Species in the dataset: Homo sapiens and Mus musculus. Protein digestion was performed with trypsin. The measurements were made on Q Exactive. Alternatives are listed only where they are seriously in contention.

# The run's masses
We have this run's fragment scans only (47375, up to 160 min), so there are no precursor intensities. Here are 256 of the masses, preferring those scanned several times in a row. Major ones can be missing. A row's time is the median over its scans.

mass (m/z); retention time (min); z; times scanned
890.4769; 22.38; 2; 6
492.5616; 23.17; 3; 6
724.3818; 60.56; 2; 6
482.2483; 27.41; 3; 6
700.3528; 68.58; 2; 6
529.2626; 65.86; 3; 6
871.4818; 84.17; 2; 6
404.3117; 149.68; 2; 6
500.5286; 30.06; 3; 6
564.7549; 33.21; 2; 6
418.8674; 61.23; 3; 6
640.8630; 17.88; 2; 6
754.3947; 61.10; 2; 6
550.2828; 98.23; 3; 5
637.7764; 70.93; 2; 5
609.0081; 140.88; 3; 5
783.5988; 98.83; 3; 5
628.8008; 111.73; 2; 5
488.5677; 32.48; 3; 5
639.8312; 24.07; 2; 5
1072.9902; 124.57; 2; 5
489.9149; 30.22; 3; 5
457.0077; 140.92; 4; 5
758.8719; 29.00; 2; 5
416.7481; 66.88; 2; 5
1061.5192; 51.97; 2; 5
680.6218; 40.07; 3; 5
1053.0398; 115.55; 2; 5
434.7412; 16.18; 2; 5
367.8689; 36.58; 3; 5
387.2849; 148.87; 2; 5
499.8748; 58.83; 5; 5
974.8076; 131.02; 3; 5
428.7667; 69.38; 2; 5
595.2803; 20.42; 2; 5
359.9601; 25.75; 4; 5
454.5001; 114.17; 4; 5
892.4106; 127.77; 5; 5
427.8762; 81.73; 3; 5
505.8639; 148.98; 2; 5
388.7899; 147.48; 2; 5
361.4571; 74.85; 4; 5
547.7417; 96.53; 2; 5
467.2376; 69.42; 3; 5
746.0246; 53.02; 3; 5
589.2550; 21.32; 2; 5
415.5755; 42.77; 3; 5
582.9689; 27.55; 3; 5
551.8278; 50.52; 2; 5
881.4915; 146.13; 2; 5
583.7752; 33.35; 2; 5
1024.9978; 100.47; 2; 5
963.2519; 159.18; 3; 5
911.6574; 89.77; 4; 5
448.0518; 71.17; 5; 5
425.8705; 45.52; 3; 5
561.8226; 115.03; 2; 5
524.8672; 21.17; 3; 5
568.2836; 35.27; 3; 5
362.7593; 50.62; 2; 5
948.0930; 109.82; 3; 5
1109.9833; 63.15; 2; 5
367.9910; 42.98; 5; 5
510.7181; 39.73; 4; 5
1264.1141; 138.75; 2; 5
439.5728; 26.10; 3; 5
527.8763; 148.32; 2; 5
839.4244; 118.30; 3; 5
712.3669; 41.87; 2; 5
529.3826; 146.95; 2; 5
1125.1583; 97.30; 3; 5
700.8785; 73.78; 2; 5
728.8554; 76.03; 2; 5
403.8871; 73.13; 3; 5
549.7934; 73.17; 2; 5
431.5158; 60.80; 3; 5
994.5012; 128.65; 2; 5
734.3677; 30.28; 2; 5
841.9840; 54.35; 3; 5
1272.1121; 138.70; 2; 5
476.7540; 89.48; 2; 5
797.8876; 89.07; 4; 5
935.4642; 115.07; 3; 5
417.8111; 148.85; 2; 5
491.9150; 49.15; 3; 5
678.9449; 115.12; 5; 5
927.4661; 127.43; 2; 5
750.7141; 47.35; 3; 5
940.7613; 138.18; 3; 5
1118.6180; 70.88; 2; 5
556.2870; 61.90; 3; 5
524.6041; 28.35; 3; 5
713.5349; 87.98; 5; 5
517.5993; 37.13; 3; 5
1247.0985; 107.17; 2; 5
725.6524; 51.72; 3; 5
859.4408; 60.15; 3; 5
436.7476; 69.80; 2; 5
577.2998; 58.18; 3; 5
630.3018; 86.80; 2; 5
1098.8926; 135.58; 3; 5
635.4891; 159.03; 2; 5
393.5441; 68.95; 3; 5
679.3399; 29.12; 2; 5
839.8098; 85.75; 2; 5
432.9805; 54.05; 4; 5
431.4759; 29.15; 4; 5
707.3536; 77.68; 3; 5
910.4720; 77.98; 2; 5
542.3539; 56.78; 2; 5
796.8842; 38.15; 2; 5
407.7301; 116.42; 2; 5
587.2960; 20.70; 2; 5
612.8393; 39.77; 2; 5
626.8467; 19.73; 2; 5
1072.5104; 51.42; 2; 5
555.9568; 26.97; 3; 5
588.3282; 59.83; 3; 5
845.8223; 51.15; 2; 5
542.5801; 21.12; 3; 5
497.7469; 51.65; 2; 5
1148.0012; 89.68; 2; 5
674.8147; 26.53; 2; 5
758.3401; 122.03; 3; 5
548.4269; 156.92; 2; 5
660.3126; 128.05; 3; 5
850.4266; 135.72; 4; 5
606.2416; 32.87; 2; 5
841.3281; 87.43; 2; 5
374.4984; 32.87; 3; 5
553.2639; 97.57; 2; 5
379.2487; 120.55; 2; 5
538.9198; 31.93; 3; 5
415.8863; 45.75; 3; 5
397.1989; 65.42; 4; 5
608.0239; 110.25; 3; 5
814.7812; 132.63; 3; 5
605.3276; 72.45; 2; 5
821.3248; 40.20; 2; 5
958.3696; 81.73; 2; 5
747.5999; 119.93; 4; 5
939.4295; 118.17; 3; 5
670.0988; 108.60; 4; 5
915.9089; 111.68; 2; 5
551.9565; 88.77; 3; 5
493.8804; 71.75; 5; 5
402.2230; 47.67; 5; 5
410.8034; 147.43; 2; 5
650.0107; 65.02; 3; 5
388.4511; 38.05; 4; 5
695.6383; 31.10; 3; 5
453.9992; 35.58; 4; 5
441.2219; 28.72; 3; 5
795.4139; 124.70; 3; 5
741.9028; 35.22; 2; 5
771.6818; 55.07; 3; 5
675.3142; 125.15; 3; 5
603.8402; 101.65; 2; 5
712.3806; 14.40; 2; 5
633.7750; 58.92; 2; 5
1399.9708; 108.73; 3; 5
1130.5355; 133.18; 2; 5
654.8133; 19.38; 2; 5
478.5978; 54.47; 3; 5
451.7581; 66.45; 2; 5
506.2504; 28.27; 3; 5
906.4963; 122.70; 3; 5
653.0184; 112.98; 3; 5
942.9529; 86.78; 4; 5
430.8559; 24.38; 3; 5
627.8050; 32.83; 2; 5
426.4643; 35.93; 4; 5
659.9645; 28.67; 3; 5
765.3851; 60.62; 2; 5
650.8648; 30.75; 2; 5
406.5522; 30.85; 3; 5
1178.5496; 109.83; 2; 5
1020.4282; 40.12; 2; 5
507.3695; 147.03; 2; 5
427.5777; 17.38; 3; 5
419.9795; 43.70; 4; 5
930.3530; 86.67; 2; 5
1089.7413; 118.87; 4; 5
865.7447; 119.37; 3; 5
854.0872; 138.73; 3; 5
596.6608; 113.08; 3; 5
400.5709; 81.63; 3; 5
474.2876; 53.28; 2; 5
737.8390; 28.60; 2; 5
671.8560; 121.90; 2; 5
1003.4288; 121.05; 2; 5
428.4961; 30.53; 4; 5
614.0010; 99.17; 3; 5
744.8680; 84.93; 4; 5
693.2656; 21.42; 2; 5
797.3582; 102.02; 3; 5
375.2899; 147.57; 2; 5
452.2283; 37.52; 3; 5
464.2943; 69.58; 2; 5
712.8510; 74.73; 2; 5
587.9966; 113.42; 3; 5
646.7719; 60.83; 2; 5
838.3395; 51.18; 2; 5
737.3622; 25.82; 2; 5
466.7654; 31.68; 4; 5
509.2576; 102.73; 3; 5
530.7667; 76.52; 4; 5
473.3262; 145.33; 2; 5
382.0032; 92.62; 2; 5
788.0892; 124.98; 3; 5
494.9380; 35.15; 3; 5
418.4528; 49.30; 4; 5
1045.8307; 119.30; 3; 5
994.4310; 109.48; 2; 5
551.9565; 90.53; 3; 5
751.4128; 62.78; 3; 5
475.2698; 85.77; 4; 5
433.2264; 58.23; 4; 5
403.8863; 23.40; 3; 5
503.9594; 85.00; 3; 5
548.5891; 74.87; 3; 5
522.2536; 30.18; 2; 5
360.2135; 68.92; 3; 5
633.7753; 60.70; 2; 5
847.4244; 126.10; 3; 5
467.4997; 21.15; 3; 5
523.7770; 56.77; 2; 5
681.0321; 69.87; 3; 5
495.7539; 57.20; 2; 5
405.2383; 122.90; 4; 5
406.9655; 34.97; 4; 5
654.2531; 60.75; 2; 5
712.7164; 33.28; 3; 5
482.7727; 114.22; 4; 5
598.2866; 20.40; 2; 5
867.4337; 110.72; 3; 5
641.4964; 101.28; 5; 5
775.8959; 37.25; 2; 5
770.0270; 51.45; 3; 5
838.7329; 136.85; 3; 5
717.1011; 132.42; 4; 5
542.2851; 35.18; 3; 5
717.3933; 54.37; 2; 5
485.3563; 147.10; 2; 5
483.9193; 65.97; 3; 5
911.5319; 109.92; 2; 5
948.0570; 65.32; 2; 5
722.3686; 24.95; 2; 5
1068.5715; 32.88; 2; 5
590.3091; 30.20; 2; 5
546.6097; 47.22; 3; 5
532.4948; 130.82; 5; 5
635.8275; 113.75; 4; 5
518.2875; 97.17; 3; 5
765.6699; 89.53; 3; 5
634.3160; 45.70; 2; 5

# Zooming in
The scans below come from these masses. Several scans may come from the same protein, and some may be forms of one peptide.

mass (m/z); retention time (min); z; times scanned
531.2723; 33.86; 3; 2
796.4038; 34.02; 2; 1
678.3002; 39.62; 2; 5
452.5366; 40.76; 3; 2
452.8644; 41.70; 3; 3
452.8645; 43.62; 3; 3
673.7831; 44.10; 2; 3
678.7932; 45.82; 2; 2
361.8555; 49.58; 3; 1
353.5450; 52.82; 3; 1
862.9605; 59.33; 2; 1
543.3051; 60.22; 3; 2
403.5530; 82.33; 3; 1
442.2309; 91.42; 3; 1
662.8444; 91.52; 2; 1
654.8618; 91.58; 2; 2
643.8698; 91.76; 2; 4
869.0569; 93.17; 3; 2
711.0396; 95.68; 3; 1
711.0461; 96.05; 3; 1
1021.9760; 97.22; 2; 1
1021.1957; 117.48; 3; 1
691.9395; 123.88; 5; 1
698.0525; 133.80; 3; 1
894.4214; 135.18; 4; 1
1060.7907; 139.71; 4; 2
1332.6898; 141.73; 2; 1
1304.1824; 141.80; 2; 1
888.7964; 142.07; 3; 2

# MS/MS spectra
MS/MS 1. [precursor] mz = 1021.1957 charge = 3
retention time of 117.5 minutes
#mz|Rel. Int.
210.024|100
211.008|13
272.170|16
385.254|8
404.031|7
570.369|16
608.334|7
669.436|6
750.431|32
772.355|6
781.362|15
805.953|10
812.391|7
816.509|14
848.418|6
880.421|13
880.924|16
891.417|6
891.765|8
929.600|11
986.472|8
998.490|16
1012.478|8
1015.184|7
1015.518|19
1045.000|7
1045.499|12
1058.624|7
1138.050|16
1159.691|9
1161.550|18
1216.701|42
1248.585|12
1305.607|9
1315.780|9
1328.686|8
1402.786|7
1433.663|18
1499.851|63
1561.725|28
Putative peptide: KYGGPPPDSVYSGQQPSVGTEIFVGKIPR picked at isotope +1 (90%)
Protein: Heterogeneous nuclear ribonucleoprotein Q (SYNCRIP, O60506, Homo sapiens)
Peak labels:
m/z 272.170: y_2
m/z 385.254: y_3
m/z 570.369: y_5
m/z 669.436: y_6
m/z 750.431: y_14^2+
m/z 772.355: b_15-18^2+
m/z 781.362: b_15^2+
m/z 805.953: y_15-17^2+
m/z 812.391: b_8
m/z 816.509: y_7
m/z 929.600: y_8
m/z 998.490: b_10
m/z 1015.184: prec-17^3+
m/z 1015.518: prec-17^3+ M+1
m/z 1058.624: y_9
m/z 1159.691: y_10
m/z 1161.550: b_11
m/z 1216.701: y_11
m/z 1248.585: b_12
m/z 1305.607: b_13
m/z 1315.780: y_12
m/z 1402.786: y_13
m/z 1433.663: b_14
m/z 1499.851: y_14
m/z 1561.725: b_15

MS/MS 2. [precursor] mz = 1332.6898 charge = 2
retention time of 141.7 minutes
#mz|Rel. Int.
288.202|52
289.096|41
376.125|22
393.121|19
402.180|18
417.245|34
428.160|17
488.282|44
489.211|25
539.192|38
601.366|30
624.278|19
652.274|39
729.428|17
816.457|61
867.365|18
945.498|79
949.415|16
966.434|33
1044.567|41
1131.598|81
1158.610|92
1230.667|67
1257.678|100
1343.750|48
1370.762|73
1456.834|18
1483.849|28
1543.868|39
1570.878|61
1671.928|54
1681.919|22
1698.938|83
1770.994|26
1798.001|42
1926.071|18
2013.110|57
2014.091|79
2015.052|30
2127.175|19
Putative peptide: YSC(cam)QLNQVQSLIVSVESQLAEIR (99%)
Peak labels:
m/z 288.202: y_2
m/z 289.096: int. C(cam)Q
m/z 376.125: int. SC(cam)Q
m/z 393.121: b_3-18
m/z 402.180: int. C(cam)QL
m/z 417.245: y_3
m/z 488.282: y_4
m/z 489.211: int. SC(cam)QL
m/z 539.192: b_4
m/z 601.366: y_5
m/z 624.278: a_5
m/z 652.274: b_5
m/z 729.428: y_6
m/z 816.457: y_7
m/z 945.498: y_8
m/z 1044.567: y_9
m/z 1131.598: y_10
m/z 1230.667: y_11
m/z 1343.750: y_12
m/z 1456.834: y_13
m/z 1543.868: y_14
m/z 1671.928: y_15
m/z 1770.994: y_16
m/z 2013.110: y_18

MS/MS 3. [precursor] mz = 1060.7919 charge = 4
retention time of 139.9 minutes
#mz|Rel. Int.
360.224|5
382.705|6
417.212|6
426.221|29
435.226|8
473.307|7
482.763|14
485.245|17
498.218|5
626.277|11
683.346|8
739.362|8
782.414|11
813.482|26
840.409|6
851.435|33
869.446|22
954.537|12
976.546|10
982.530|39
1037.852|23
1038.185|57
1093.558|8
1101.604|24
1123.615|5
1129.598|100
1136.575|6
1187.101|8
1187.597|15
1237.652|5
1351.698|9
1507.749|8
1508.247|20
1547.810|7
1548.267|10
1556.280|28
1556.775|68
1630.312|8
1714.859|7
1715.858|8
Putative peptide: unknown

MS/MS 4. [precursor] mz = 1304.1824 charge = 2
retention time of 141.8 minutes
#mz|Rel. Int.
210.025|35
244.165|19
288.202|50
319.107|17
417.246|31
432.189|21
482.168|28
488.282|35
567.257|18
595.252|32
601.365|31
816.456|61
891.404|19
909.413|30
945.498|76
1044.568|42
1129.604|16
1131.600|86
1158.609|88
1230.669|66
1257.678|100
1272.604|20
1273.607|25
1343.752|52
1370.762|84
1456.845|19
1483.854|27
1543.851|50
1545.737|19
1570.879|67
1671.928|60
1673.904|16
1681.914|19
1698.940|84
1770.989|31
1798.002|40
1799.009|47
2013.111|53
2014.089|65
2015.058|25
Against scan 2, the neutral mass is about 57.01 Da lighter. The peaks in common include that scan's y_10, y_11, y_12, y_13, y_14, y_15, y_16 and y_18. Shifted by that mass: that scan's b_4 to 482.168, b_5 to 595.252.
Putative peptide: YSCQLNQVQSLIVSVESQLAEIR (99%)
Peak labels:
m/z 288.202: y_2
m/z 319.107: int. SCQ
m/z 417.246: y_3
m/z 432.189: int. SCQL
m/z 482.168: b_4
m/z 488.282: y_4
m/z 567.257: a_5
m/z 595.252: b_5
m/z 601.365: y_5
m/z 816.456: y_7
m/z 945.498: y_8
m/z 1044.568: y_9
m/z 1131.600: y_10
m/z 1230.669: y_11
m/z 1343.752: y_12
m/z 1456.845: y_13
m/z 1543.851: y_14
m/z 1671.928: y_15
m/z 1770.989: y_16
m/z 2013.111: y_18

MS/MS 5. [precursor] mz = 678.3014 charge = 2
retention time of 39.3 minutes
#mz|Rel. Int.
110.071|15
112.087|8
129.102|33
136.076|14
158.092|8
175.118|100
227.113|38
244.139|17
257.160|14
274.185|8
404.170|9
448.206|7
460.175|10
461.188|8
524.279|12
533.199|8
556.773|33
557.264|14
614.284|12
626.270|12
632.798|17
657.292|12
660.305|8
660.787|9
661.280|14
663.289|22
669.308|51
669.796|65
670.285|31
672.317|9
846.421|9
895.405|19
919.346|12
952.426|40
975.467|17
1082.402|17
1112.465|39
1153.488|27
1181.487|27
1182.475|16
Putative peptide: SRC(cam)GPC(cam)NSYVR (99%)
Peak labels:
m/z 112.087: imm. R-17
m/z 136.076: imm. Y
m/z 158.092: y_1-17
m/z 175.118: y_1
m/z 227.113: b_2-17
m/z 244.139: b_2
m/z 257.160: y_2-17
m/z 274.185: y_2
m/z 404.170: b_3
m/z 448.206: y_7^2+
m/z 460.175: b_8^2+
m/z 461.188: b_4
m/z 524.279: y_4
m/z 533.199: b_9-17^2+
m/z 626.270: y_10-17^2+
m/z 895.405: y_7
m/z 919.346: b_8
m/z 952.426: y_8
m/z 1082.402: b_9
m/z 1112.465: y_9
m/z 1153.488: a_10
m/z 1181.487: b_10

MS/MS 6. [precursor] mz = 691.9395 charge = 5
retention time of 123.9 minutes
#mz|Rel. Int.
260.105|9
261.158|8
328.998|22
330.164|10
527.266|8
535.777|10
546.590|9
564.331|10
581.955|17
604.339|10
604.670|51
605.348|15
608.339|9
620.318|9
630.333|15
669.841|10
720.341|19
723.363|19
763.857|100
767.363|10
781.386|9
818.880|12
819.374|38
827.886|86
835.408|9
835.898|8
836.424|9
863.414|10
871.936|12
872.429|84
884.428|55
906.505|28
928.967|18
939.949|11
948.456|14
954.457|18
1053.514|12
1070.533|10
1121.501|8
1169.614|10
Putative peptide: not identified

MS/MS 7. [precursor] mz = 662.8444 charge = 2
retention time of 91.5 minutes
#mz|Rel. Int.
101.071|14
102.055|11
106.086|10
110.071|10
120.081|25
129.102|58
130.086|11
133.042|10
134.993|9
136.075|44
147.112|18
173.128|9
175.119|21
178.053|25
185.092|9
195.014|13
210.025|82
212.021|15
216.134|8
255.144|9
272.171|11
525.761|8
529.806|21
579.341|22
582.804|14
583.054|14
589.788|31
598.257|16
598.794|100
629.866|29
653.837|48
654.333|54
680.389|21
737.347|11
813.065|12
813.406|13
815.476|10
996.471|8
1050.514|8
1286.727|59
Putative peptide: SKLAGLEEALQK + a calcium ion in place of two protons (+37.947 Da) (site open) (40%) / another sequence or form (60%)
Peak labels:
m/z 101.071: imm. Q
m/z 102.055: imm. E
m/z 129.102: y_1-18
m/z 130.086: y_1-17
m/z 147.112: y_1
m/z 216.134: b_2
m/z 525.761: b_10^2+
m/z 589.788: b_11^2+
m/z 653.837: prec-18^2+
m/z 654.333: prec-17^2+
m/z 737.347: b_7
m/z 996.471: y_9
m/z 1050.514: b_10

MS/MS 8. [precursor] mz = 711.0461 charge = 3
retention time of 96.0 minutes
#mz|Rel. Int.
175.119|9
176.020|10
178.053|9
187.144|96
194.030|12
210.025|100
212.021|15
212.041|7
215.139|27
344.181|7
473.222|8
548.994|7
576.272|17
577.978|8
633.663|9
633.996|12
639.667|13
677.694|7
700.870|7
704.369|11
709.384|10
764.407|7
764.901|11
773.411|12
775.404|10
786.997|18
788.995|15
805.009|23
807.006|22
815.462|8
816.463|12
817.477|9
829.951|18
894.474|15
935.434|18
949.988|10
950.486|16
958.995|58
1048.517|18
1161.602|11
Putative peptide: TIEELQQKILC(cam)AKSENAR (99%)
Peak labels:
m/z 175.119: y_1
m/z 187.144: a_2
m/z 215.139: b_2
m/z 344.181: b_3
m/z 473.222: b_4
m/z 576.272: y_5
m/z 639.667: y_16^3+
m/z 700.870: y_12-17^2+
m/z 704.369: y_6
m/z 709.384: y_12^2+
m/z 764.407: y_13-18^2+
m/z 764.901: y_13-17^2+
m/z 773.411: y_13^2+
m/z 775.404: y_7
m/z 829.951: y_14^2+
m/z 894.474: y_15^2+
m/z 935.434: y_8
m/z 949.988: y_16-18^2+
m/z 950.486: y_16-17^2+
m/z 958.995: y_16^2+
m/z 1048.517: y_9
m/z 1161.602: y_10

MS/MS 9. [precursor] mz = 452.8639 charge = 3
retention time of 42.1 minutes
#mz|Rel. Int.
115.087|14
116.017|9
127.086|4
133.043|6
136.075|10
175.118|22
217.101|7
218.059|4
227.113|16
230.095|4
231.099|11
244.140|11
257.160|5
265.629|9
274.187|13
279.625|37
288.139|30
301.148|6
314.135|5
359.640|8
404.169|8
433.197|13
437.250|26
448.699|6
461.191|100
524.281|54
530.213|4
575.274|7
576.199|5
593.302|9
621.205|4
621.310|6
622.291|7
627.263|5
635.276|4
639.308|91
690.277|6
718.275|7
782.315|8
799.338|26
Relative to scan 5, the neutral mass is about 0.98 Da heavier. Shared peaks include scan 5's b_2, b_3, b_4, y_1, y_2 and y_4. Moved by the same mass, divided by the ion's charge: that scan's y_7^2+ to 448.699.
Putative peptide: SRC(cam)GPC(cam)N(deam)SYVR (99%)
Peak labels:
m/z 133.043: imm. C(cam)
m/z 136.075: imm. Y
m/z 175.118: y_1
m/z 218.059: int. C(cam)G
m/z 227.113: b_2-17
m/z 231.099: b_4^2+
m/z 244.140: b_2
m/z 257.160: y_2-17
m/z 274.187: y_2
m/z 279.625: b_5^2+
m/z 359.640: b_6^2+
m/z 404.169: b_3
m/z 433.197: a_4
m/z 437.250: y_3
m/z 448.699: y_7^2+
m/z 461.191: b_4
m/z 524.281: y_4
m/z 635.276: y_10^2+
m/z 639.308: y_5
m/z 690.277: a_6
m/z 718.275: b_6
m/z 782.315: y_6-17
m/z 799.338: y_6

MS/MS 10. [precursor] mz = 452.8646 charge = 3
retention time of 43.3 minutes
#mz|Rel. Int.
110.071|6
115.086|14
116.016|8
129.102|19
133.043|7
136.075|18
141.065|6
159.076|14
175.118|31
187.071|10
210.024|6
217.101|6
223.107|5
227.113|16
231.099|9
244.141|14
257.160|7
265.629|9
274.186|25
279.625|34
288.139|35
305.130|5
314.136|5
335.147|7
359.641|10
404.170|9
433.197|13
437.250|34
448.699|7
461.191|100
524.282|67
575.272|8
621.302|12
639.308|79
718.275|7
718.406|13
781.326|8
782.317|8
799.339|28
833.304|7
The same precursor as scan 9. Recurring here: that scan's b_6^2+, y_1, y_2, y_3, y_4, y_5, y_6 and y_7^2+.
Putative peptide: SRC(cam)GPC(cam)N(deam)SYVR (99%)
Peak labels:
m/z 133.043: imm. C(cam)
m/z 136.075: imm. Y
m/z 175.118: y_1
m/z 227.113: b_2-17
m/z 231.099: b_4^2+
m/z 244.141: b_2
m/z 257.160: y_2-17
m/z 274.186: y_2
m/z 279.625: b_5^2+
m/z 359.641: b_6^2+
m/z 404.170: b_3
m/z 433.197: a_4
m/z 437.250: y_3
m/z 448.699: y_7^2+
m/z 461.191: b_4
m/z 524.282: y_4
m/z 621.302: y_5-18
m/z 639.308: y_5
m/z 718.275: b_6
m/z 781.326: y_6-18
m/z 782.317: y_6-17
m/z 799.339: y_6
m/z 833.304: b_7

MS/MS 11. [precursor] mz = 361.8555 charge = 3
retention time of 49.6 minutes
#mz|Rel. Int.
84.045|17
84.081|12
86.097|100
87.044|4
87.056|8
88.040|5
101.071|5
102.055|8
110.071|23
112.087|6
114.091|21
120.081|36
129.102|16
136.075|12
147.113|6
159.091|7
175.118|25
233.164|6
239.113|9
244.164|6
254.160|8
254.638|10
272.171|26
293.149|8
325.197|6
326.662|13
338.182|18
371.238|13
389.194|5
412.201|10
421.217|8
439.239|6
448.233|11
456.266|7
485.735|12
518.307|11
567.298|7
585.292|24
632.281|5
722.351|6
Putative peptide: IFTHHLC(cam)R (99%)
Protein: Myb-binding protein 1A (MYBBP1A, Q9BQG0, Homo sapiens)
Peak labels:
m/z 86.097: imm. L/I
m/z 110.071: imm. H
m/z 112.087: imm. R-17
m/z 120.081: imm. F
m/z 175.118: y_1
m/z 233.164: a_2
m/z 239.113: int. TH
m/z 293.149: y_4^2+
m/z 412.201: y_6^2+
m/z 448.233: y_3
m/z 485.735: y_7^2+
m/z 585.292: y_4
m/z 722.351: y_5
Likely interfering peptide: RPANQFVPR/3 at m/z 362.21, with b_2 254.160, y_2 272.171, b_3 325.197, y_3 371.238, b_4 439.239, y_4 518.307, b_5 567.298

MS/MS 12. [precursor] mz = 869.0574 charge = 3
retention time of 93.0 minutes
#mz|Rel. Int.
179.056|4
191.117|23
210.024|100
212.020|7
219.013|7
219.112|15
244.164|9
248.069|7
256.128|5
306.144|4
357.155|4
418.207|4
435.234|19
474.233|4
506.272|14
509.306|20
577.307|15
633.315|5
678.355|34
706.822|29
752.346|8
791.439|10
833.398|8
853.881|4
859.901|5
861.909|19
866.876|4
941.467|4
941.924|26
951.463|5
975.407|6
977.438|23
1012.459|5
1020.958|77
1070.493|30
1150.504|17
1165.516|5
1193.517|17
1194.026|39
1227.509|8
Putative peptide: AFSC(cam)VSAC(cam)GPRPGRC(triox)C(cam)ITAAPYR (90%)
Peak labels:
m/z 191.117: a_2
m/z 219.112: b_2
m/z 248.069: int. SC(cam)
m/z 306.144: b_3
m/z 418.207: y_3-17
m/z 435.234: y_3
m/z 506.272: y_4
m/z 577.307: y_5
m/z 678.355: y_6
m/z 706.822: y_12^2+
m/z 752.346: b_14^2+
m/z 791.439: y_7
m/z 833.398: y_14^2+
m/z 861.909: y_15^2+
m/z 941.924: y_16^2+
m/z 951.463: y_8
m/z 977.438: y_17^2+
m/z 1020.958: y_18^2+
m/z 1070.493: y_19^2+
m/z 1150.504: y_20^2+
m/z 1165.516: a_11
m/z 1193.517: b_11
m/z 1194.026: y_21^2+

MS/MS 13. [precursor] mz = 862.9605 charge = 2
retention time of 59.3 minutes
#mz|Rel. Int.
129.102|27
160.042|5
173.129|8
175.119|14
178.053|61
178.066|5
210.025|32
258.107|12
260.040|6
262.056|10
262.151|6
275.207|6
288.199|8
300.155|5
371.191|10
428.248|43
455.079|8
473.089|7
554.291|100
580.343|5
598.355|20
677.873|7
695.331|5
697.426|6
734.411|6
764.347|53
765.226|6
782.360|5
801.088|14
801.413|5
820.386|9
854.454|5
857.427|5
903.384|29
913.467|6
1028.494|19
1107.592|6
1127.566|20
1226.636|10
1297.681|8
Putative peptide: AGELKVVN(deam)GAAASQPPSK (85%) / another sequence or form (15%)
Protein: Splicing factor 3B subunit 1 (SF3B1, O75533, Homo sapiens)
Peak labels:
m/z 129.102: y_1-18
m/z 258.107: b_3
m/z 300.155: int. GEL
m/z 371.191: b_4
m/z 428.248: y_4
m/z 580.343: b_6-18
m/z 598.355: b_6
m/z 677.873: y_14^2+
m/z 697.426: b_7
m/z 734.411: y_15^2+
m/z 854.454: prec-17^2+
m/z 913.467: y_10
m/z 1028.494: y_11
m/z 1127.566: y_12
m/z 1226.636: y_13
m/z 1297.681: b_14

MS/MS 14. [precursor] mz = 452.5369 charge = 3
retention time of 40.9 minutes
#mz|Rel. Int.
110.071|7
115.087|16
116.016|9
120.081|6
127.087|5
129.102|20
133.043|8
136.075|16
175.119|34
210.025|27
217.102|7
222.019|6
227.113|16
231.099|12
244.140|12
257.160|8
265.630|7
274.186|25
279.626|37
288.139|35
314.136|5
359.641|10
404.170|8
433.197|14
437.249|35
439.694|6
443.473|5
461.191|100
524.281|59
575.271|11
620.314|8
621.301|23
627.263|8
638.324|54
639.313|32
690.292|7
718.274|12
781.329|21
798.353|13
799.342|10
The same neutral mass as scan 5, at another charge, but 2 min later. Recurring here: scan 5's b_2, b_3, b_4, y_1, y_2 and y_4.
Putative peptide: SRC(cam)GPC(cam)NSYVR (99%)
Peak labels:
m/z 133.043: imm. C(cam)
m/z 136.075: imm. Y
m/z 175.119: y_1
m/z 227.113: b_2-17
m/z 231.099: b_4^2+
m/z 244.140: b_2
m/z 257.160: y_2-17
m/z 274.186: y_2
m/z 279.626: b_5^2+
m/z 359.641: b_6^2+
m/z 404.170: b_3
m/z 433.197: a_4
m/z 437.249: y_3
m/z 439.694: y_7-17^2+
m/z 461.191: b_4
m/z 524.281: y_4
m/z 620.314: y_5-18
m/z 621.301: y_5-17
m/z 638.324: y_5
m/z 718.274: b_6
m/z 781.329: y_6-17
m/z 798.353: y_6

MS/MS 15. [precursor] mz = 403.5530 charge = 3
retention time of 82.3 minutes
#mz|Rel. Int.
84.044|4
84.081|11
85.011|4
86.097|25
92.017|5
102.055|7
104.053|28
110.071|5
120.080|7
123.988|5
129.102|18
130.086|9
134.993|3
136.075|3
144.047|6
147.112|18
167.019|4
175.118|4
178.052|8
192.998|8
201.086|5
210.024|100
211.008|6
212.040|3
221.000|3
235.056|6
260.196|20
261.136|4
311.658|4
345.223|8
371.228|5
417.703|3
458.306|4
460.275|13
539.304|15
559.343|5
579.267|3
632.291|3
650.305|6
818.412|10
Putative peptide: MNRFTVAELK (99%)
Protein: Splicing factor 3B subunit 2 (SF3B2, Q13435, Homo sapiens)
Peak labels:
m/z 84.044: imm. E-18
m/z 84.081: imm. K-17
m/z 86.097: imm. L/I
m/z 102.055: imm. E
m/z 104.053: imm. M
m/z 120.080: imm. F
m/z 129.102: y_1-18
m/z 130.086: y_1-17
m/z 147.112: y_1
m/z 260.196: y_2
m/z 371.228: y_3-18
m/z 460.275: y_4
m/z 539.304: y_9^2+
m/z 559.343: y_5
m/z 632.291: b_5-18
m/z 650.305: b_5

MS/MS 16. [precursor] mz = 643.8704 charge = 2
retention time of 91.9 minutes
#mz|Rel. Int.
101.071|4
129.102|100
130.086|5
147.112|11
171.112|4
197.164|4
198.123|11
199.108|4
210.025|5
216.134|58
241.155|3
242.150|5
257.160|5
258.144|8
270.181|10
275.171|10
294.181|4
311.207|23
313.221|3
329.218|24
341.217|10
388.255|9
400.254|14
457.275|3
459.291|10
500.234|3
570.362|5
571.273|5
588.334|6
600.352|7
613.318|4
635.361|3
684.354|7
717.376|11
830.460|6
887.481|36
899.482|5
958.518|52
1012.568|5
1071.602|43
Putative peptide: SKLAGLEEALQK (99%)
Peak labels:
m/z 101.071: imm. Q
m/z 129.102: y_1-18
m/z 130.086: y_1-17
m/z 147.112: y_1
m/z 171.112: int. GL
m/z 198.123: b_2-18
m/z 199.108: b_2-17
m/z 216.134: b_2
m/z 242.150: int. LQ
m/z 257.160: y_2-18
m/z 258.144: y_2-17
m/z 275.171: y_2
m/z 311.207: b_3-18
m/z 313.221: int. KLA
m/z 329.218: b_3
m/z 388.255: y_3
m/z 400.254: b_4
m/z 457.275: b_5
m/z 459.291: y_4
m/z 570.362: b_6
m/z 588.334: y_5
m/z 600.352: y_11^2+
m/z 635.361: prec-17^2+
m/z 717.376: y_6
m/z 830.460: y_7
m/z 887.481: y_8
m/z 899.482: b_9
m/z 958.518: y_9
m/z 1012.568: b_10
m/z 1071.602: y_10

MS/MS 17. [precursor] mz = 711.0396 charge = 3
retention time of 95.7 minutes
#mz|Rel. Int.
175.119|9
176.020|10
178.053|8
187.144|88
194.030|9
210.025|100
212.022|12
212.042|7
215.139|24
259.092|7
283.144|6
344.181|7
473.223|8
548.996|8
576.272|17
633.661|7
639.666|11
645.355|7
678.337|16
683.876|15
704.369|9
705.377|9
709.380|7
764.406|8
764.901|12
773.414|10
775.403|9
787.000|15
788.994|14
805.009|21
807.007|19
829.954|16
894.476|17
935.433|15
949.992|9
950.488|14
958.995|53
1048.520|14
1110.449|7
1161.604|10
Same precursor as scan 8 and at about the same time. The peaks in common include scan 8's y_9, y_10, y_12^2+, y_13^2+, y_14^2+, y_15^2+, y_16^2+ and y_16^3+.
Putative peptide: TIEELQQKILC(cam)AKSENAR (90%)
Peak labels:
m/z 175.119: y_1
m/z 187.144: a_2
m/z 215.139: b_2
m/z 259.092: int. EE
m/z 344.181: b_3
m/z 473.223: b_4
m/z 576.272: y_5
m/z 639.666: y_16^3+
m/z 645.355: y_11^2+
m/z 704.369: y_6
m/z 709.380: y_12^2+
m/z 764.406: y_13-18^2+
m/z 764.901: y_13-17^2+
m/z 773.414: y_13^2+
m/z 775.403: y_7
m/z 829.954: y_14^2+
m/z 894.476: y_15^2+
m/z 935.433: y_8
m/z 949.992: y_16-18^2+
m/z 950.488: y_16-17^2+
m/z 958.995: y_16^2+
m/z 1048.520: y_9
m/z 1161.604: y_10

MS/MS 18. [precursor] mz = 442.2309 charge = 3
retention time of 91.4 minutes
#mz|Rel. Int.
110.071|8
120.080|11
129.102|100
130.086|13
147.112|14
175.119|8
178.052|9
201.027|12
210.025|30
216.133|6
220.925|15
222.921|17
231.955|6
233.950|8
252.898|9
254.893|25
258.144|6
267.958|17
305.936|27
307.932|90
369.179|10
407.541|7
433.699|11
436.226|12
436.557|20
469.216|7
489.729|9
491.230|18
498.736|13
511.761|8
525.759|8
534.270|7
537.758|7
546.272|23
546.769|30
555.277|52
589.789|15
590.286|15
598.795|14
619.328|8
Relative to scan 16, this peptide measures about 37.94 Da heavier. Shared peaks include scan 16's b_2 and y_1. Shifted by that mass, divided by the ion's charge: that scan's y_11^2+ to 619.328.
Putative peptide: SKLAGLEEALQK with a calcium ion in place of two protons (+37.947 Da); the site is not settled (90%)
Peak labels:
m/z 129.102: y_1-18
m/z 130.086: y_1-17
m/z 147.112: y_1
m/z 216.133: b_2
m/z 258.144: y_2-17
m/z 369.179: b_7^2+
m/z 433.699: b_8^2+
m/z 436.226: prec-18^3+
m/z 436.557: prec-17^3+
m/z 469.216: b_9^2+
m/z 489.729: y_9-18^2+
m/z 498.736: y_9^2+
m/z 525.759: b_10^2+
m/z 546.272: y_10-18^2+
m/z 546.769: y_10-17^2+
m/z 555.277: y_10^2+
m/z 589.789: b_11^2+
m/z 590.286: b_11^2+ M+1
m/z 619.328: y_11^2+

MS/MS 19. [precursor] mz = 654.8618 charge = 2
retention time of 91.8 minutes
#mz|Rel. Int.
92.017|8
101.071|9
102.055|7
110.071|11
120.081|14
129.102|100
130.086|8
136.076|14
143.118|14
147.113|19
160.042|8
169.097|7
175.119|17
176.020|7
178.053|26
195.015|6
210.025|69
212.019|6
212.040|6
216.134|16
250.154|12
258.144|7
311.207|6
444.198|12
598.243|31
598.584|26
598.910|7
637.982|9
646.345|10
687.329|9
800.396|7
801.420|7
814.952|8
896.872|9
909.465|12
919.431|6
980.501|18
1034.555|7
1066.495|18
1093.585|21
Putative peptide: SKLAGLEEALQK with a sodium ion in place of a proton (+21.982 Da); the site is not settled (40%) / another sequence or form (60%)
Peak labels:
m/z 101.071: imm. Q
m/z 102.055: imm. E
m/z 129.102: y_1-18
m/z 130.086: y_1-17
m/z 147.113: y_1
m/z 216.134: b_2
m/z 258.144: y_2-17
m/z 311.207: b_3-18
m/z 646.345: prec-17^2+
m/z 909.465: y_8
m/z 980.501: y_9
m/z 1034.555: b_10
m/z 1093.585: y_10

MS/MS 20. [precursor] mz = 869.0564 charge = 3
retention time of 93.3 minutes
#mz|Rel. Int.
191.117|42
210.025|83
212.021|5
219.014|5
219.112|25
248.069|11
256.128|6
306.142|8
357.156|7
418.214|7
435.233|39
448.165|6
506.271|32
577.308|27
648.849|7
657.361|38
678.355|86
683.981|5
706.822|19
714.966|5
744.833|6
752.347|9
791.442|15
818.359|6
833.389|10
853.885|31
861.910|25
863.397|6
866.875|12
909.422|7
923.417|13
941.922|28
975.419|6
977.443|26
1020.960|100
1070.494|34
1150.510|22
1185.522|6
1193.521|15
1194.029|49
Same precursor as scan 12 and at about the same time. A modification may sit on another residue here, which would move the fragments between the two sites. The peaks in common include that scan's y_12^2+, y_15^2+, y_16^2+, y_17^2+, y_18^2+, y_19^2+, y_20^2+ and y_21^2+.
Putative peptide: AFSC(cam)VSAC(cam)GPRPGRC(cam)C(triox)ITAAPYR (90%)
Peak labels:
m/z 191.117: a_2
m/z 219.112: b_2
m/z 248.069: int. SC(cam)
m/z 306.142: b_3
m/z 435.233: y_3
m/z 448.165: b_4-18
m/z 506.271: y_4
m/z 577.308: y_5
m/z 678.355: y_6
m/z 706.822: y_12^2+
m/z 752.347: b_14^2+
m/z 791.442: y_7
m/z 861.910: y_15^2+
m/z 941.922: y_16^2+
m/z 977.443: y_17^2+
m/z 1020.960: y_18^2+
m/z 1070.494: y_19^2+
m/z 1150.510: y_20^2+
m/z 1193.521: b_11
m/z 1194.029: y_21^2+

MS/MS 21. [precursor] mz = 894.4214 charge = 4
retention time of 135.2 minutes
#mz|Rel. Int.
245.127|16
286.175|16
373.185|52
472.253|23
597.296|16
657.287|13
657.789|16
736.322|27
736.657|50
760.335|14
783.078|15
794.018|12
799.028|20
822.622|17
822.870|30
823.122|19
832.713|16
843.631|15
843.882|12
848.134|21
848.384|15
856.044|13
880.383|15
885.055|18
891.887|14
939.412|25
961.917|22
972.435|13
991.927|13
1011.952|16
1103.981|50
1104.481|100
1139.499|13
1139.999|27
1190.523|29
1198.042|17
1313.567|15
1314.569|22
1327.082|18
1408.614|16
Putative peptide: none found

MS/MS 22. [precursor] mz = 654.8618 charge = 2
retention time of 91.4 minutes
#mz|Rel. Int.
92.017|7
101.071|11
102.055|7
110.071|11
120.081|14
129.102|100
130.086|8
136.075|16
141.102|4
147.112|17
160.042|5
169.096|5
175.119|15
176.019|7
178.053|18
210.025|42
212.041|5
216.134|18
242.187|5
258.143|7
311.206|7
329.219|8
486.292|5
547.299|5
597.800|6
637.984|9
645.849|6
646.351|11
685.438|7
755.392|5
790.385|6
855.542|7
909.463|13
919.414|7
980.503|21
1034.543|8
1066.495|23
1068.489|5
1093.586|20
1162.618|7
Putative peptide: SKLAGLEEALQK plus a sodium ion in place of a proton (+21.982 Da), site not determined (40%) / another sequence or form (60%)
Peak labels:
m/z 101.071: imm. Q
m/z 102.055: imm. E
m/z 129.102: y_1-18
m/z 130.086: y_1-17
m/z 147.112: y_1
m/z 216.134: b_2
m/z 258.143: y_2-17
m/z 311.206: b_3-18
m/z 329.219: b_3
m/z 547.299: y_10^2+
m/z 645.849: prec-18^2+
m/z 646.351: prec-17^2+
m/z 909.463: y_8
m/z 980.503: y_9
m/z 1034.543: b_10
m/z 1093.586: y_10
m/z 1162.618: b_11

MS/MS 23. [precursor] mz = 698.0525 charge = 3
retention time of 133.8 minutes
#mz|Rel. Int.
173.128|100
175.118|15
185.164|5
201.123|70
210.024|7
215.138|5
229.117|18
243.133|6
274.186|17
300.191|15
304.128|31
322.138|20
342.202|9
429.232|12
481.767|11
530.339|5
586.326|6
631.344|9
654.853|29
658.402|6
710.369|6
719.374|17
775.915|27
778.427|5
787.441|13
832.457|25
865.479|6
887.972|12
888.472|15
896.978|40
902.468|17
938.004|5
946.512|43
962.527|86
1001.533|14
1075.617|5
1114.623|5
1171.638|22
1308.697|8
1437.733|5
Putative peptide: SLVEIIEHGLVDEQQKVR (99%)
Protein: Splicing factor 3B subunit 1 (SF3B1, O75533, Homo sapiens)
Peak labels:
m/z 173.128: a_2
m/z 175.118: y_1
m/z 201.123: b_2
m/z 215.138: int. EI-28
m/z 229.117: int. VE
m/z 243.133: int. EI
m/z 274.186: y_2
m/z 300.191: b_3
m/z 342.202: int. LVE
m/z 429.232: b_4
m/z 530.339: y_4
m/z 586.326: y_10^2+
m/z 631.344: y_16^3+
m/z 654.853: y_11^2+
m/z 658.402: y_5
m/z 710.369: y_12-18^2+
m/z 719.374: y_12^2+
m/z 775.915: y_13^2+
m/z 787.441: y_6
m/z 832.457: y_14^2+
m/z 887.972: y_15-18^2+
m/z 888.472: y_15-17^2+
m/z 896.978: y_15^2+
m/z 902.468: y_7
m/z 938.004: y_16-17^2+
m/z 946.512: y_16^2+
m/z 1001.533: y_8
m/z 1114.623: y_9
m/z 1171.638: y_10
m/z 1308.697: y_11
m/z 1437.733: y_12

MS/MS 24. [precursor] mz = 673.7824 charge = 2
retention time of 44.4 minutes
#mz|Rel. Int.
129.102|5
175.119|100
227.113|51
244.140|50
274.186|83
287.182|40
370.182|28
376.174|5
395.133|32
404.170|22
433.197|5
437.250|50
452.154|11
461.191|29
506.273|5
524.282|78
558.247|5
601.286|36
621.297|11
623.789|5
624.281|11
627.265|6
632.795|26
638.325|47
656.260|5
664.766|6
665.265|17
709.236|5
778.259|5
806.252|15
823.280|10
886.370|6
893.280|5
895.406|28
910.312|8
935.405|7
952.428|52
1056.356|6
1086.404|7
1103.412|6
Relative to scan 5, this peptide measures about 9.04 Da lighter. The peaks in common include scan 5's b_2, b_3, b_4, y_1, y_2 and y_4. Shifted by that mass: scan 5's b_8 to 910.312, y_7 to 886.370, y_9 to 1103.412.
Putative peptide: SRC(cam)GPC(triox)NSYVR (90%)
Peak labels:
m/z 175.119: y_1
m/z 227.113: b_2-17
m/z 244.140: b_2
m/z 274.186: y_2
m/z 376.174: a_3
m/z 404.170: b_3
m/z 433.197: a_4
m/z 437.250: y_3
m/z 461.191: b_4
m/z 506.273: y_4-18
m/z 524.282: y_4
m/z 558.247: b_5
m/z 621.297: y_5-17
m/z 638.325: y_5
m/z 665.265: prec-17^2+
m/z 709.236: b_6
m/z 806.252: b_7-17
m/z 823.280: b_7
m/z 886.370: y_7
m/z 893.280: b_8-17
m/z 910.312: b_8
m/z 1056.356: b_9-17
m/z 1086.404: y_9-17
m/z 1103.412: y_9

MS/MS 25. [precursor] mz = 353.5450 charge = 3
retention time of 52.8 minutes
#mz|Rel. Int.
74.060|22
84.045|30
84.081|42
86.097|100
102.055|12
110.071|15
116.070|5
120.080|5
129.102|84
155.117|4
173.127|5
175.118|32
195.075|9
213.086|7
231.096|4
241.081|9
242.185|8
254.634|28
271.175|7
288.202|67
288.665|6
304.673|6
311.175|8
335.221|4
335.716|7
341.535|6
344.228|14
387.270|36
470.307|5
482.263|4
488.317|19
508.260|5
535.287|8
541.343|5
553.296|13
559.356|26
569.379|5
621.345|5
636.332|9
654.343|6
Putative peptide: EEIKATVIR (99%)
Peak labels:
m/z 74.060: imm. T
m/z 84.045: imm. E-18
m/z 84.081: imm. K-17
m/z 86.097: imm. L/I
m/z 102.055: a_1
m/z 175.118: y_1
m/z 231.096: a_2
m/z 241.081: b_2-18
m/z 242.185: int. IK
m/z 271.175: y_2-17
m/z 288.202: y_2
m/z 335.221: y_6-18^2+
m/z 335.716: y_6-17^2+
m/z 344.228: y_6^2+
m/z 387.270: y_3
m/z 470.307: y_4-18
m/z 482.263: b_4-18
m/z 488.317: y_4
m/z 541.343: y_5-18
m/z 553.296: b_5-18
m/z 559.356: y_5
m/z 654.343: b_6-18

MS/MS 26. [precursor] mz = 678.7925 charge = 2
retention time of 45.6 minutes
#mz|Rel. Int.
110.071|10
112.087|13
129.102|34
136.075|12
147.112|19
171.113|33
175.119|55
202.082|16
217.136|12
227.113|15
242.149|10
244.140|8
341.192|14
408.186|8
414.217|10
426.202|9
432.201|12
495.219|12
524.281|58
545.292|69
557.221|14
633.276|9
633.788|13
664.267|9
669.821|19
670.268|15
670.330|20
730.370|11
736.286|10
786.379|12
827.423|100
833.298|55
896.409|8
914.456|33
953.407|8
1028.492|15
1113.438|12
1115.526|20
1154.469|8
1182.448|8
The same neutral mass as scan 9, in a different charge state, but 4 min later. Shared peaks include that scan's b_2, y_1 and y_4.
Putative peptide: SRC(cam)GPC(cam)N(deam)SYVR (99%)
Peak labels:
m/z 112.087: imm. R-17
m/z 136.075: imm. Y
m/z 175.119: y_1
m/z 227.113: b_2-17
m/z 244.140: b_2
m/z 524.281: y_4
m/z 557.221: y_9^2+
m/z 670.268: prec-17^2+
m/z 833.298: b_7
m/z 953.407: y_8
m/z 1113.438: y_9
m/z 1154.469: a_10
m/z 1182.448: b_10

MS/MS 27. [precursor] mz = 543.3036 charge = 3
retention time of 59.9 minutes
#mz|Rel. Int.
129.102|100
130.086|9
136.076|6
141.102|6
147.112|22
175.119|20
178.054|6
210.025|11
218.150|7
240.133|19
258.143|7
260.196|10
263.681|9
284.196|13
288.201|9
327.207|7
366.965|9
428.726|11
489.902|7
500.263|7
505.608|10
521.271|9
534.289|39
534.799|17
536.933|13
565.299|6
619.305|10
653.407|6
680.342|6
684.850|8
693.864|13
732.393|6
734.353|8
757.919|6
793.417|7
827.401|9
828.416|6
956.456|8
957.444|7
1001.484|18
Putative peptide: LKEKKPGDLSDELR (99%)
Protein: Splicing factor 3B subunit 2 (SF3B2, Q13435, Homo sapiens)
Peak labels:
m/z 175.119: y_1
m/z 288.201: y_2
m/z 505.608: y_13^3+
m/z 565.299: y_10^2+
m/z 619.305: y_5
m/z 684.850: y_12-18^2+
m/z 693.864: y_12^2+
m/z 732.393: y_6
m/z 757.919: y_13^2+
m/z 1001.484: y_9

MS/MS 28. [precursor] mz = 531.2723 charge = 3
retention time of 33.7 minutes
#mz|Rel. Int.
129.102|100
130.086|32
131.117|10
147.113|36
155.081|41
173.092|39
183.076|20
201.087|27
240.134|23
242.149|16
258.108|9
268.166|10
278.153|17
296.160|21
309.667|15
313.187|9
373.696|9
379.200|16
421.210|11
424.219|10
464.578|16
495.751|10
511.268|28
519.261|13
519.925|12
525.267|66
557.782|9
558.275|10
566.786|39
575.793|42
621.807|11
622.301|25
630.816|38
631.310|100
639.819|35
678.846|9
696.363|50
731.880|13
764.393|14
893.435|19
Putative peptide: EALQEKEEQKTMK (99%)
Protein: Splicing factor 3B subunit 2 (SF3B2, Q13435, Homo sapiens)
Peak labels:
m/z 129.102: y_1-18
m/z 130.086: y_1-17
m/z 147.113: y_1
m/z 173.092: a_2
m/z 183.076: b_2-18
m/z 201.087: b_2
m/z 242.149: int. LQ
m/z 258.108: int. QE
m/z 278.153: y_2
m/z 296.160: b_3-18
m/z 309.667: y_5-17^2+
m/z 313.187: int. ALQ
m/z 373.696: y_6-18^2+
m/z 379.200: y_3
m/z 424.219: b_4-18
m/z 464.578: y_11^3+
m/z 511.268: y_8^2+
m/z 525.267: prec-18^3+
m/z 566.786: y_9-18^2+
m/z 575.793: y_9^2+
m/z 630.816: y_10-18^2+
m/z 631.310: y_10-17^2+
m/z 639.819: y_10^2+
m/z 696.363: y_11^2+
m/z 731.880: y_12^2+
m/z 764.393: y_6
m/z 893.435: y_7

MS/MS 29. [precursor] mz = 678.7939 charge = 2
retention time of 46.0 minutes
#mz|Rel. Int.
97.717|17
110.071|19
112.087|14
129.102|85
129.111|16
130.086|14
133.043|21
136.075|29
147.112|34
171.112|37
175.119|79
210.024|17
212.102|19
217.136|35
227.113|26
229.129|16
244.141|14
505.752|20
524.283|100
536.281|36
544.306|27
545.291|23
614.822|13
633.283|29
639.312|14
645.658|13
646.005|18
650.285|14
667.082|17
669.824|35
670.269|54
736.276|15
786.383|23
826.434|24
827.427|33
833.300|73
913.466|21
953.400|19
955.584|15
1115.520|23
Same neutral mass as scan 10, in a different charge state, but 3 min later. The peaks in common include that scan's b_2, b_7, y_1, y_4 and y_5.
Putative peptide: SRC(cam)GPC(cam)N(deam)SYVR (99%)
Peak labels:
m/z 112.087: imm. R-17
m/z 133.043: imm. C(cam)
m/z 136.075: imm. Y
m/z 175.119: y_1
m/z 227.113: b_2-17
m/z 244.141: b_2
m/z 524.283: y_4
m/z 639.312: y_5
m/z 670.269: prec-17^2+
m/z 833.300: b_7
m/z 953.400: y_8

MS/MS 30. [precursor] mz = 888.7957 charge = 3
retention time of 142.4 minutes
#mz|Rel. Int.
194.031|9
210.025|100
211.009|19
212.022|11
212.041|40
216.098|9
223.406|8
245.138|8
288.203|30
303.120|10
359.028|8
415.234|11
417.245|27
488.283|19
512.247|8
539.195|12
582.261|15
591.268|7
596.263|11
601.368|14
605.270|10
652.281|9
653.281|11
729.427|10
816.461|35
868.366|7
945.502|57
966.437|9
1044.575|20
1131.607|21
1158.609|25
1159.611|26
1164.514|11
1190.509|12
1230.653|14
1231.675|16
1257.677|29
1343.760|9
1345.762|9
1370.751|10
The same neutral mass as scan 2, in a different charge state. Shared peaks include scan 2's y_4, y_5, y_6, y_7, y_8, y_9, y_10 and y_12.
Putative peptide: YSC(cam)QLNQVQSLIVSVESQLAEIR (99%)
Peak labels:
m/z 288.203: y_2
m/z 417.245: y_3
m/z 488.283: y_4
m/z 539.195: b_4
m/z 601.368: y_5
m/z 652.281: b_5
m/z 729.427: y_6
m/z 816.461: y_7
m/z 945.502: y_8
m/z 1044.575: y_9
m/z 1131.607: y_10
m/z 1343.760: y_12

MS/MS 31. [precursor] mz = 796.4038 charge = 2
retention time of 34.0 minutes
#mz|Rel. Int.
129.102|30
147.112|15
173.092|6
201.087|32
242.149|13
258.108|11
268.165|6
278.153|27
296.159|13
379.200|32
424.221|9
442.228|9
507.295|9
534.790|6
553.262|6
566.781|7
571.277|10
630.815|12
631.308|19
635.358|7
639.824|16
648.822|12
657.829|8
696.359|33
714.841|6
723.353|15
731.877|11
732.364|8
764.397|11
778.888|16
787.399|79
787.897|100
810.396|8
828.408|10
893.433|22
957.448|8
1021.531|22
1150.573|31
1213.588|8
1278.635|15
The same neutral mass as scan 28, in a different charge state and at about the same time. Shared peaks include scan 28's y_1, y_2, y_3, y_6, y_7, y_10^2+, y_11^2+ and y_12^2+.
Putative peptide: EALQEKEEQKTMK (99%)
Protein: Splicing factor 3B subunit 2 (SF3B2, Q13435, Homo sapiens)
Peak labels:
m/z 129.102: y_1-18
m/z 147.112: y_1
m/z 173.092: a_2
m/z 201.087: b_2
m/z 242.149: int. LQ
m/z 258.108: int. QE
m/z 278.153: y_2
m/z 296.159: b_3-18
m/z 379.200: y_3
m/z 424.221: b_4-18
m/z 442.228: b_4
m/z 507.295: y_4
m/z 553.262: b_5-18
m/z 566.781: y_9-18^2+
m/z 571.277: b_5
m/z 630.815: y_10-18^2+
m/z 631.308: y_10-17^2+
m/z 635.358: y_5
m/z 639.824: y_10^2+
m/z 648.822: b_11-18^2+
m/z 657.829: b_11^2+
m/z 696.359: y_11^2+
m/z 714.841: b_12-17^2+
m/z 723.353: b_12^2+
m/z 731.877: y_12^2+
m/z 764.397: y_6
m/z 787.399: prec-18^2+
m/z 787.897: prec-17^2+
m/z 810.396: b_7-18
m/z 828.408: b_7
m/z 893.433: y_7
m/z 957.448: b_8
m/z 1021.531: y_8
m/z 1150.573: y_9
m/z 1213.588: b_10
m/z 1278.635: y_10

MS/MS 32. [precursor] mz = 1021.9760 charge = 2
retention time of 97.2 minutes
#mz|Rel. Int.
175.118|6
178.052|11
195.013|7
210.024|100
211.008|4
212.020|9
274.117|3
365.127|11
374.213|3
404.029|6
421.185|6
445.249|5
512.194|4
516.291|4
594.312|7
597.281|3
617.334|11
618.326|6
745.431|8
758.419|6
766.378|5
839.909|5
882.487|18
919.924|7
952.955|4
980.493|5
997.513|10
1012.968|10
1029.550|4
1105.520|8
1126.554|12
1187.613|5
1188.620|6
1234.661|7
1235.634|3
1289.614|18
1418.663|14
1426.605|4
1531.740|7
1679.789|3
Putative peptide: GFC(cam)FLEYEDHKTAAQAR (99%)
Protein: Heterogeneous nuclear ribonucleoprotein Q (SYNCRIP, O60506, Homo sapiens)
Peak labels:
m/z 175.118: y_1
m/z 365.127: b_3
m/z 374.213: y_3
m/z 445.249: y_4
m/z 512.194: b_4
m/z 516.291: y_5
m/z 617.334: y_6
m/z 745.431: y_7
m/z 766.378: y_13^2+
m/z 839.909: y_14^2+
m/z 882.487: y_8
m/z 919.924: y_15^2+
m/z 980.493: y_9-17
m/z 997.513: y_9
m/z 1012.968: prec-18^2+
m/z 1126.554: y_10
m/z 1289.614: y_11
m/z 1418.663: y_12
m/z 1426.605: b_11
m/z 1531.740: y_13

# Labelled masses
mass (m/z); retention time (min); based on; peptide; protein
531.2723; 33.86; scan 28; EALQEKEEQKTMK; SF3B2
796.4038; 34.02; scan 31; EALQEKEEQKTMK; SF3B2
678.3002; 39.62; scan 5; SRC(cam)GPC(cam)NSYVR; -
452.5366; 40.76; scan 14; SRC(cam)GPC(cam)NSYVR; -
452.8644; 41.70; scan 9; SRC(cam)GPC(cam)N(deam)SYVR; -
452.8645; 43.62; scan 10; SRC(cam)GPC(cam)N(deam)SYVR; -
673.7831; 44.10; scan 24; SRC(cam)GPC(triox)NSYVR; -
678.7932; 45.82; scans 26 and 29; SRC(cam)GPC(cam)N(deam)SYVR; -
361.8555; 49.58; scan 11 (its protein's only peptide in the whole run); IFTHHLC(cam)R; MYBBP1A (rests on one peptide)
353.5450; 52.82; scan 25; EEIKATVIR; -
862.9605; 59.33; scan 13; AGELKVVN(deam)GAAASQPPSK; SF3B1
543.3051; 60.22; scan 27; LKEKKPGDLSDELR; SF3B2
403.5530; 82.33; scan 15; MNRFTVAELK; SF3B2
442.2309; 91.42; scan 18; SKLAGLEEALQK + a calcium ion in place of two protons (+37.947 Da) (site open); -
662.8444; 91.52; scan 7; SKLAGLEEALQK + a calcium ion in place of two protons (+37.947 Da) (site open) (only a guess); -
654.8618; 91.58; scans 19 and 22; SKLAGLEEALQK and a sodium ion in place of a proton (+21.982 Da), position not fixed by the fragments (only a guess); -
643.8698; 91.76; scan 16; SKLAGLEEALQK; -
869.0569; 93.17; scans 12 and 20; AFSC(cam)VSAC(cam)GPRPGRC(triox)C(cam)ITAAPYR; -
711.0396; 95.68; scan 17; TIEELQQKILC(cam)AKSENAR; -
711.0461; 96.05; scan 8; TIEELQQKILC(cam)AKSENAR; -
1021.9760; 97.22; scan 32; GFC(cam)FLEYEDHKTAAQAR; SYNCRIP
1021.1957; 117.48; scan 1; KYGGPPPDSVYSGQQPSVGTEIFVGKIPR picked at isotope +1; SYNCRIP
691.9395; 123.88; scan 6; unknown; -
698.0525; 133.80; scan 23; SLVEIIEHGLVDEQQKVR; SF3B1
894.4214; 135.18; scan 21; unknown; -
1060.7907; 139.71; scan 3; unknown; -
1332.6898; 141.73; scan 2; YSC(cam)QLNQVQSLIVSVESQLAEIR; -
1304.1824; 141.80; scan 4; YSCQLNQVQSLIVSVESQLAEIR; -
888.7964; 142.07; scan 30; YSC(cam)QLNQVQSLIVSVESQLAEIR; -

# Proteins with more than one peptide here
- Scans 1 and 32: 2 peptides of Heterogeneous nuclear ribonucleoprotein Q (SYNCRIP, O60506, Homo sapiens). These scans cover residues 143-171 and 287-303 of its 623 residues.
- Scans 13 and 23: 2 peptides of Splicing factor 3B subunit 1 (SF3B1, O75533, Homo sapiens). These scans cover residues 178-195 and 685-702 of its 1304 residues.
- Scans 15, 27, 28 and 31: 3 peptides of Splicing factor 3B subunit 2 (SF3B2, Q13435, Homo sapiens). These scans cover residues 457-466, 538-550 and 601-614 of its 895 residues.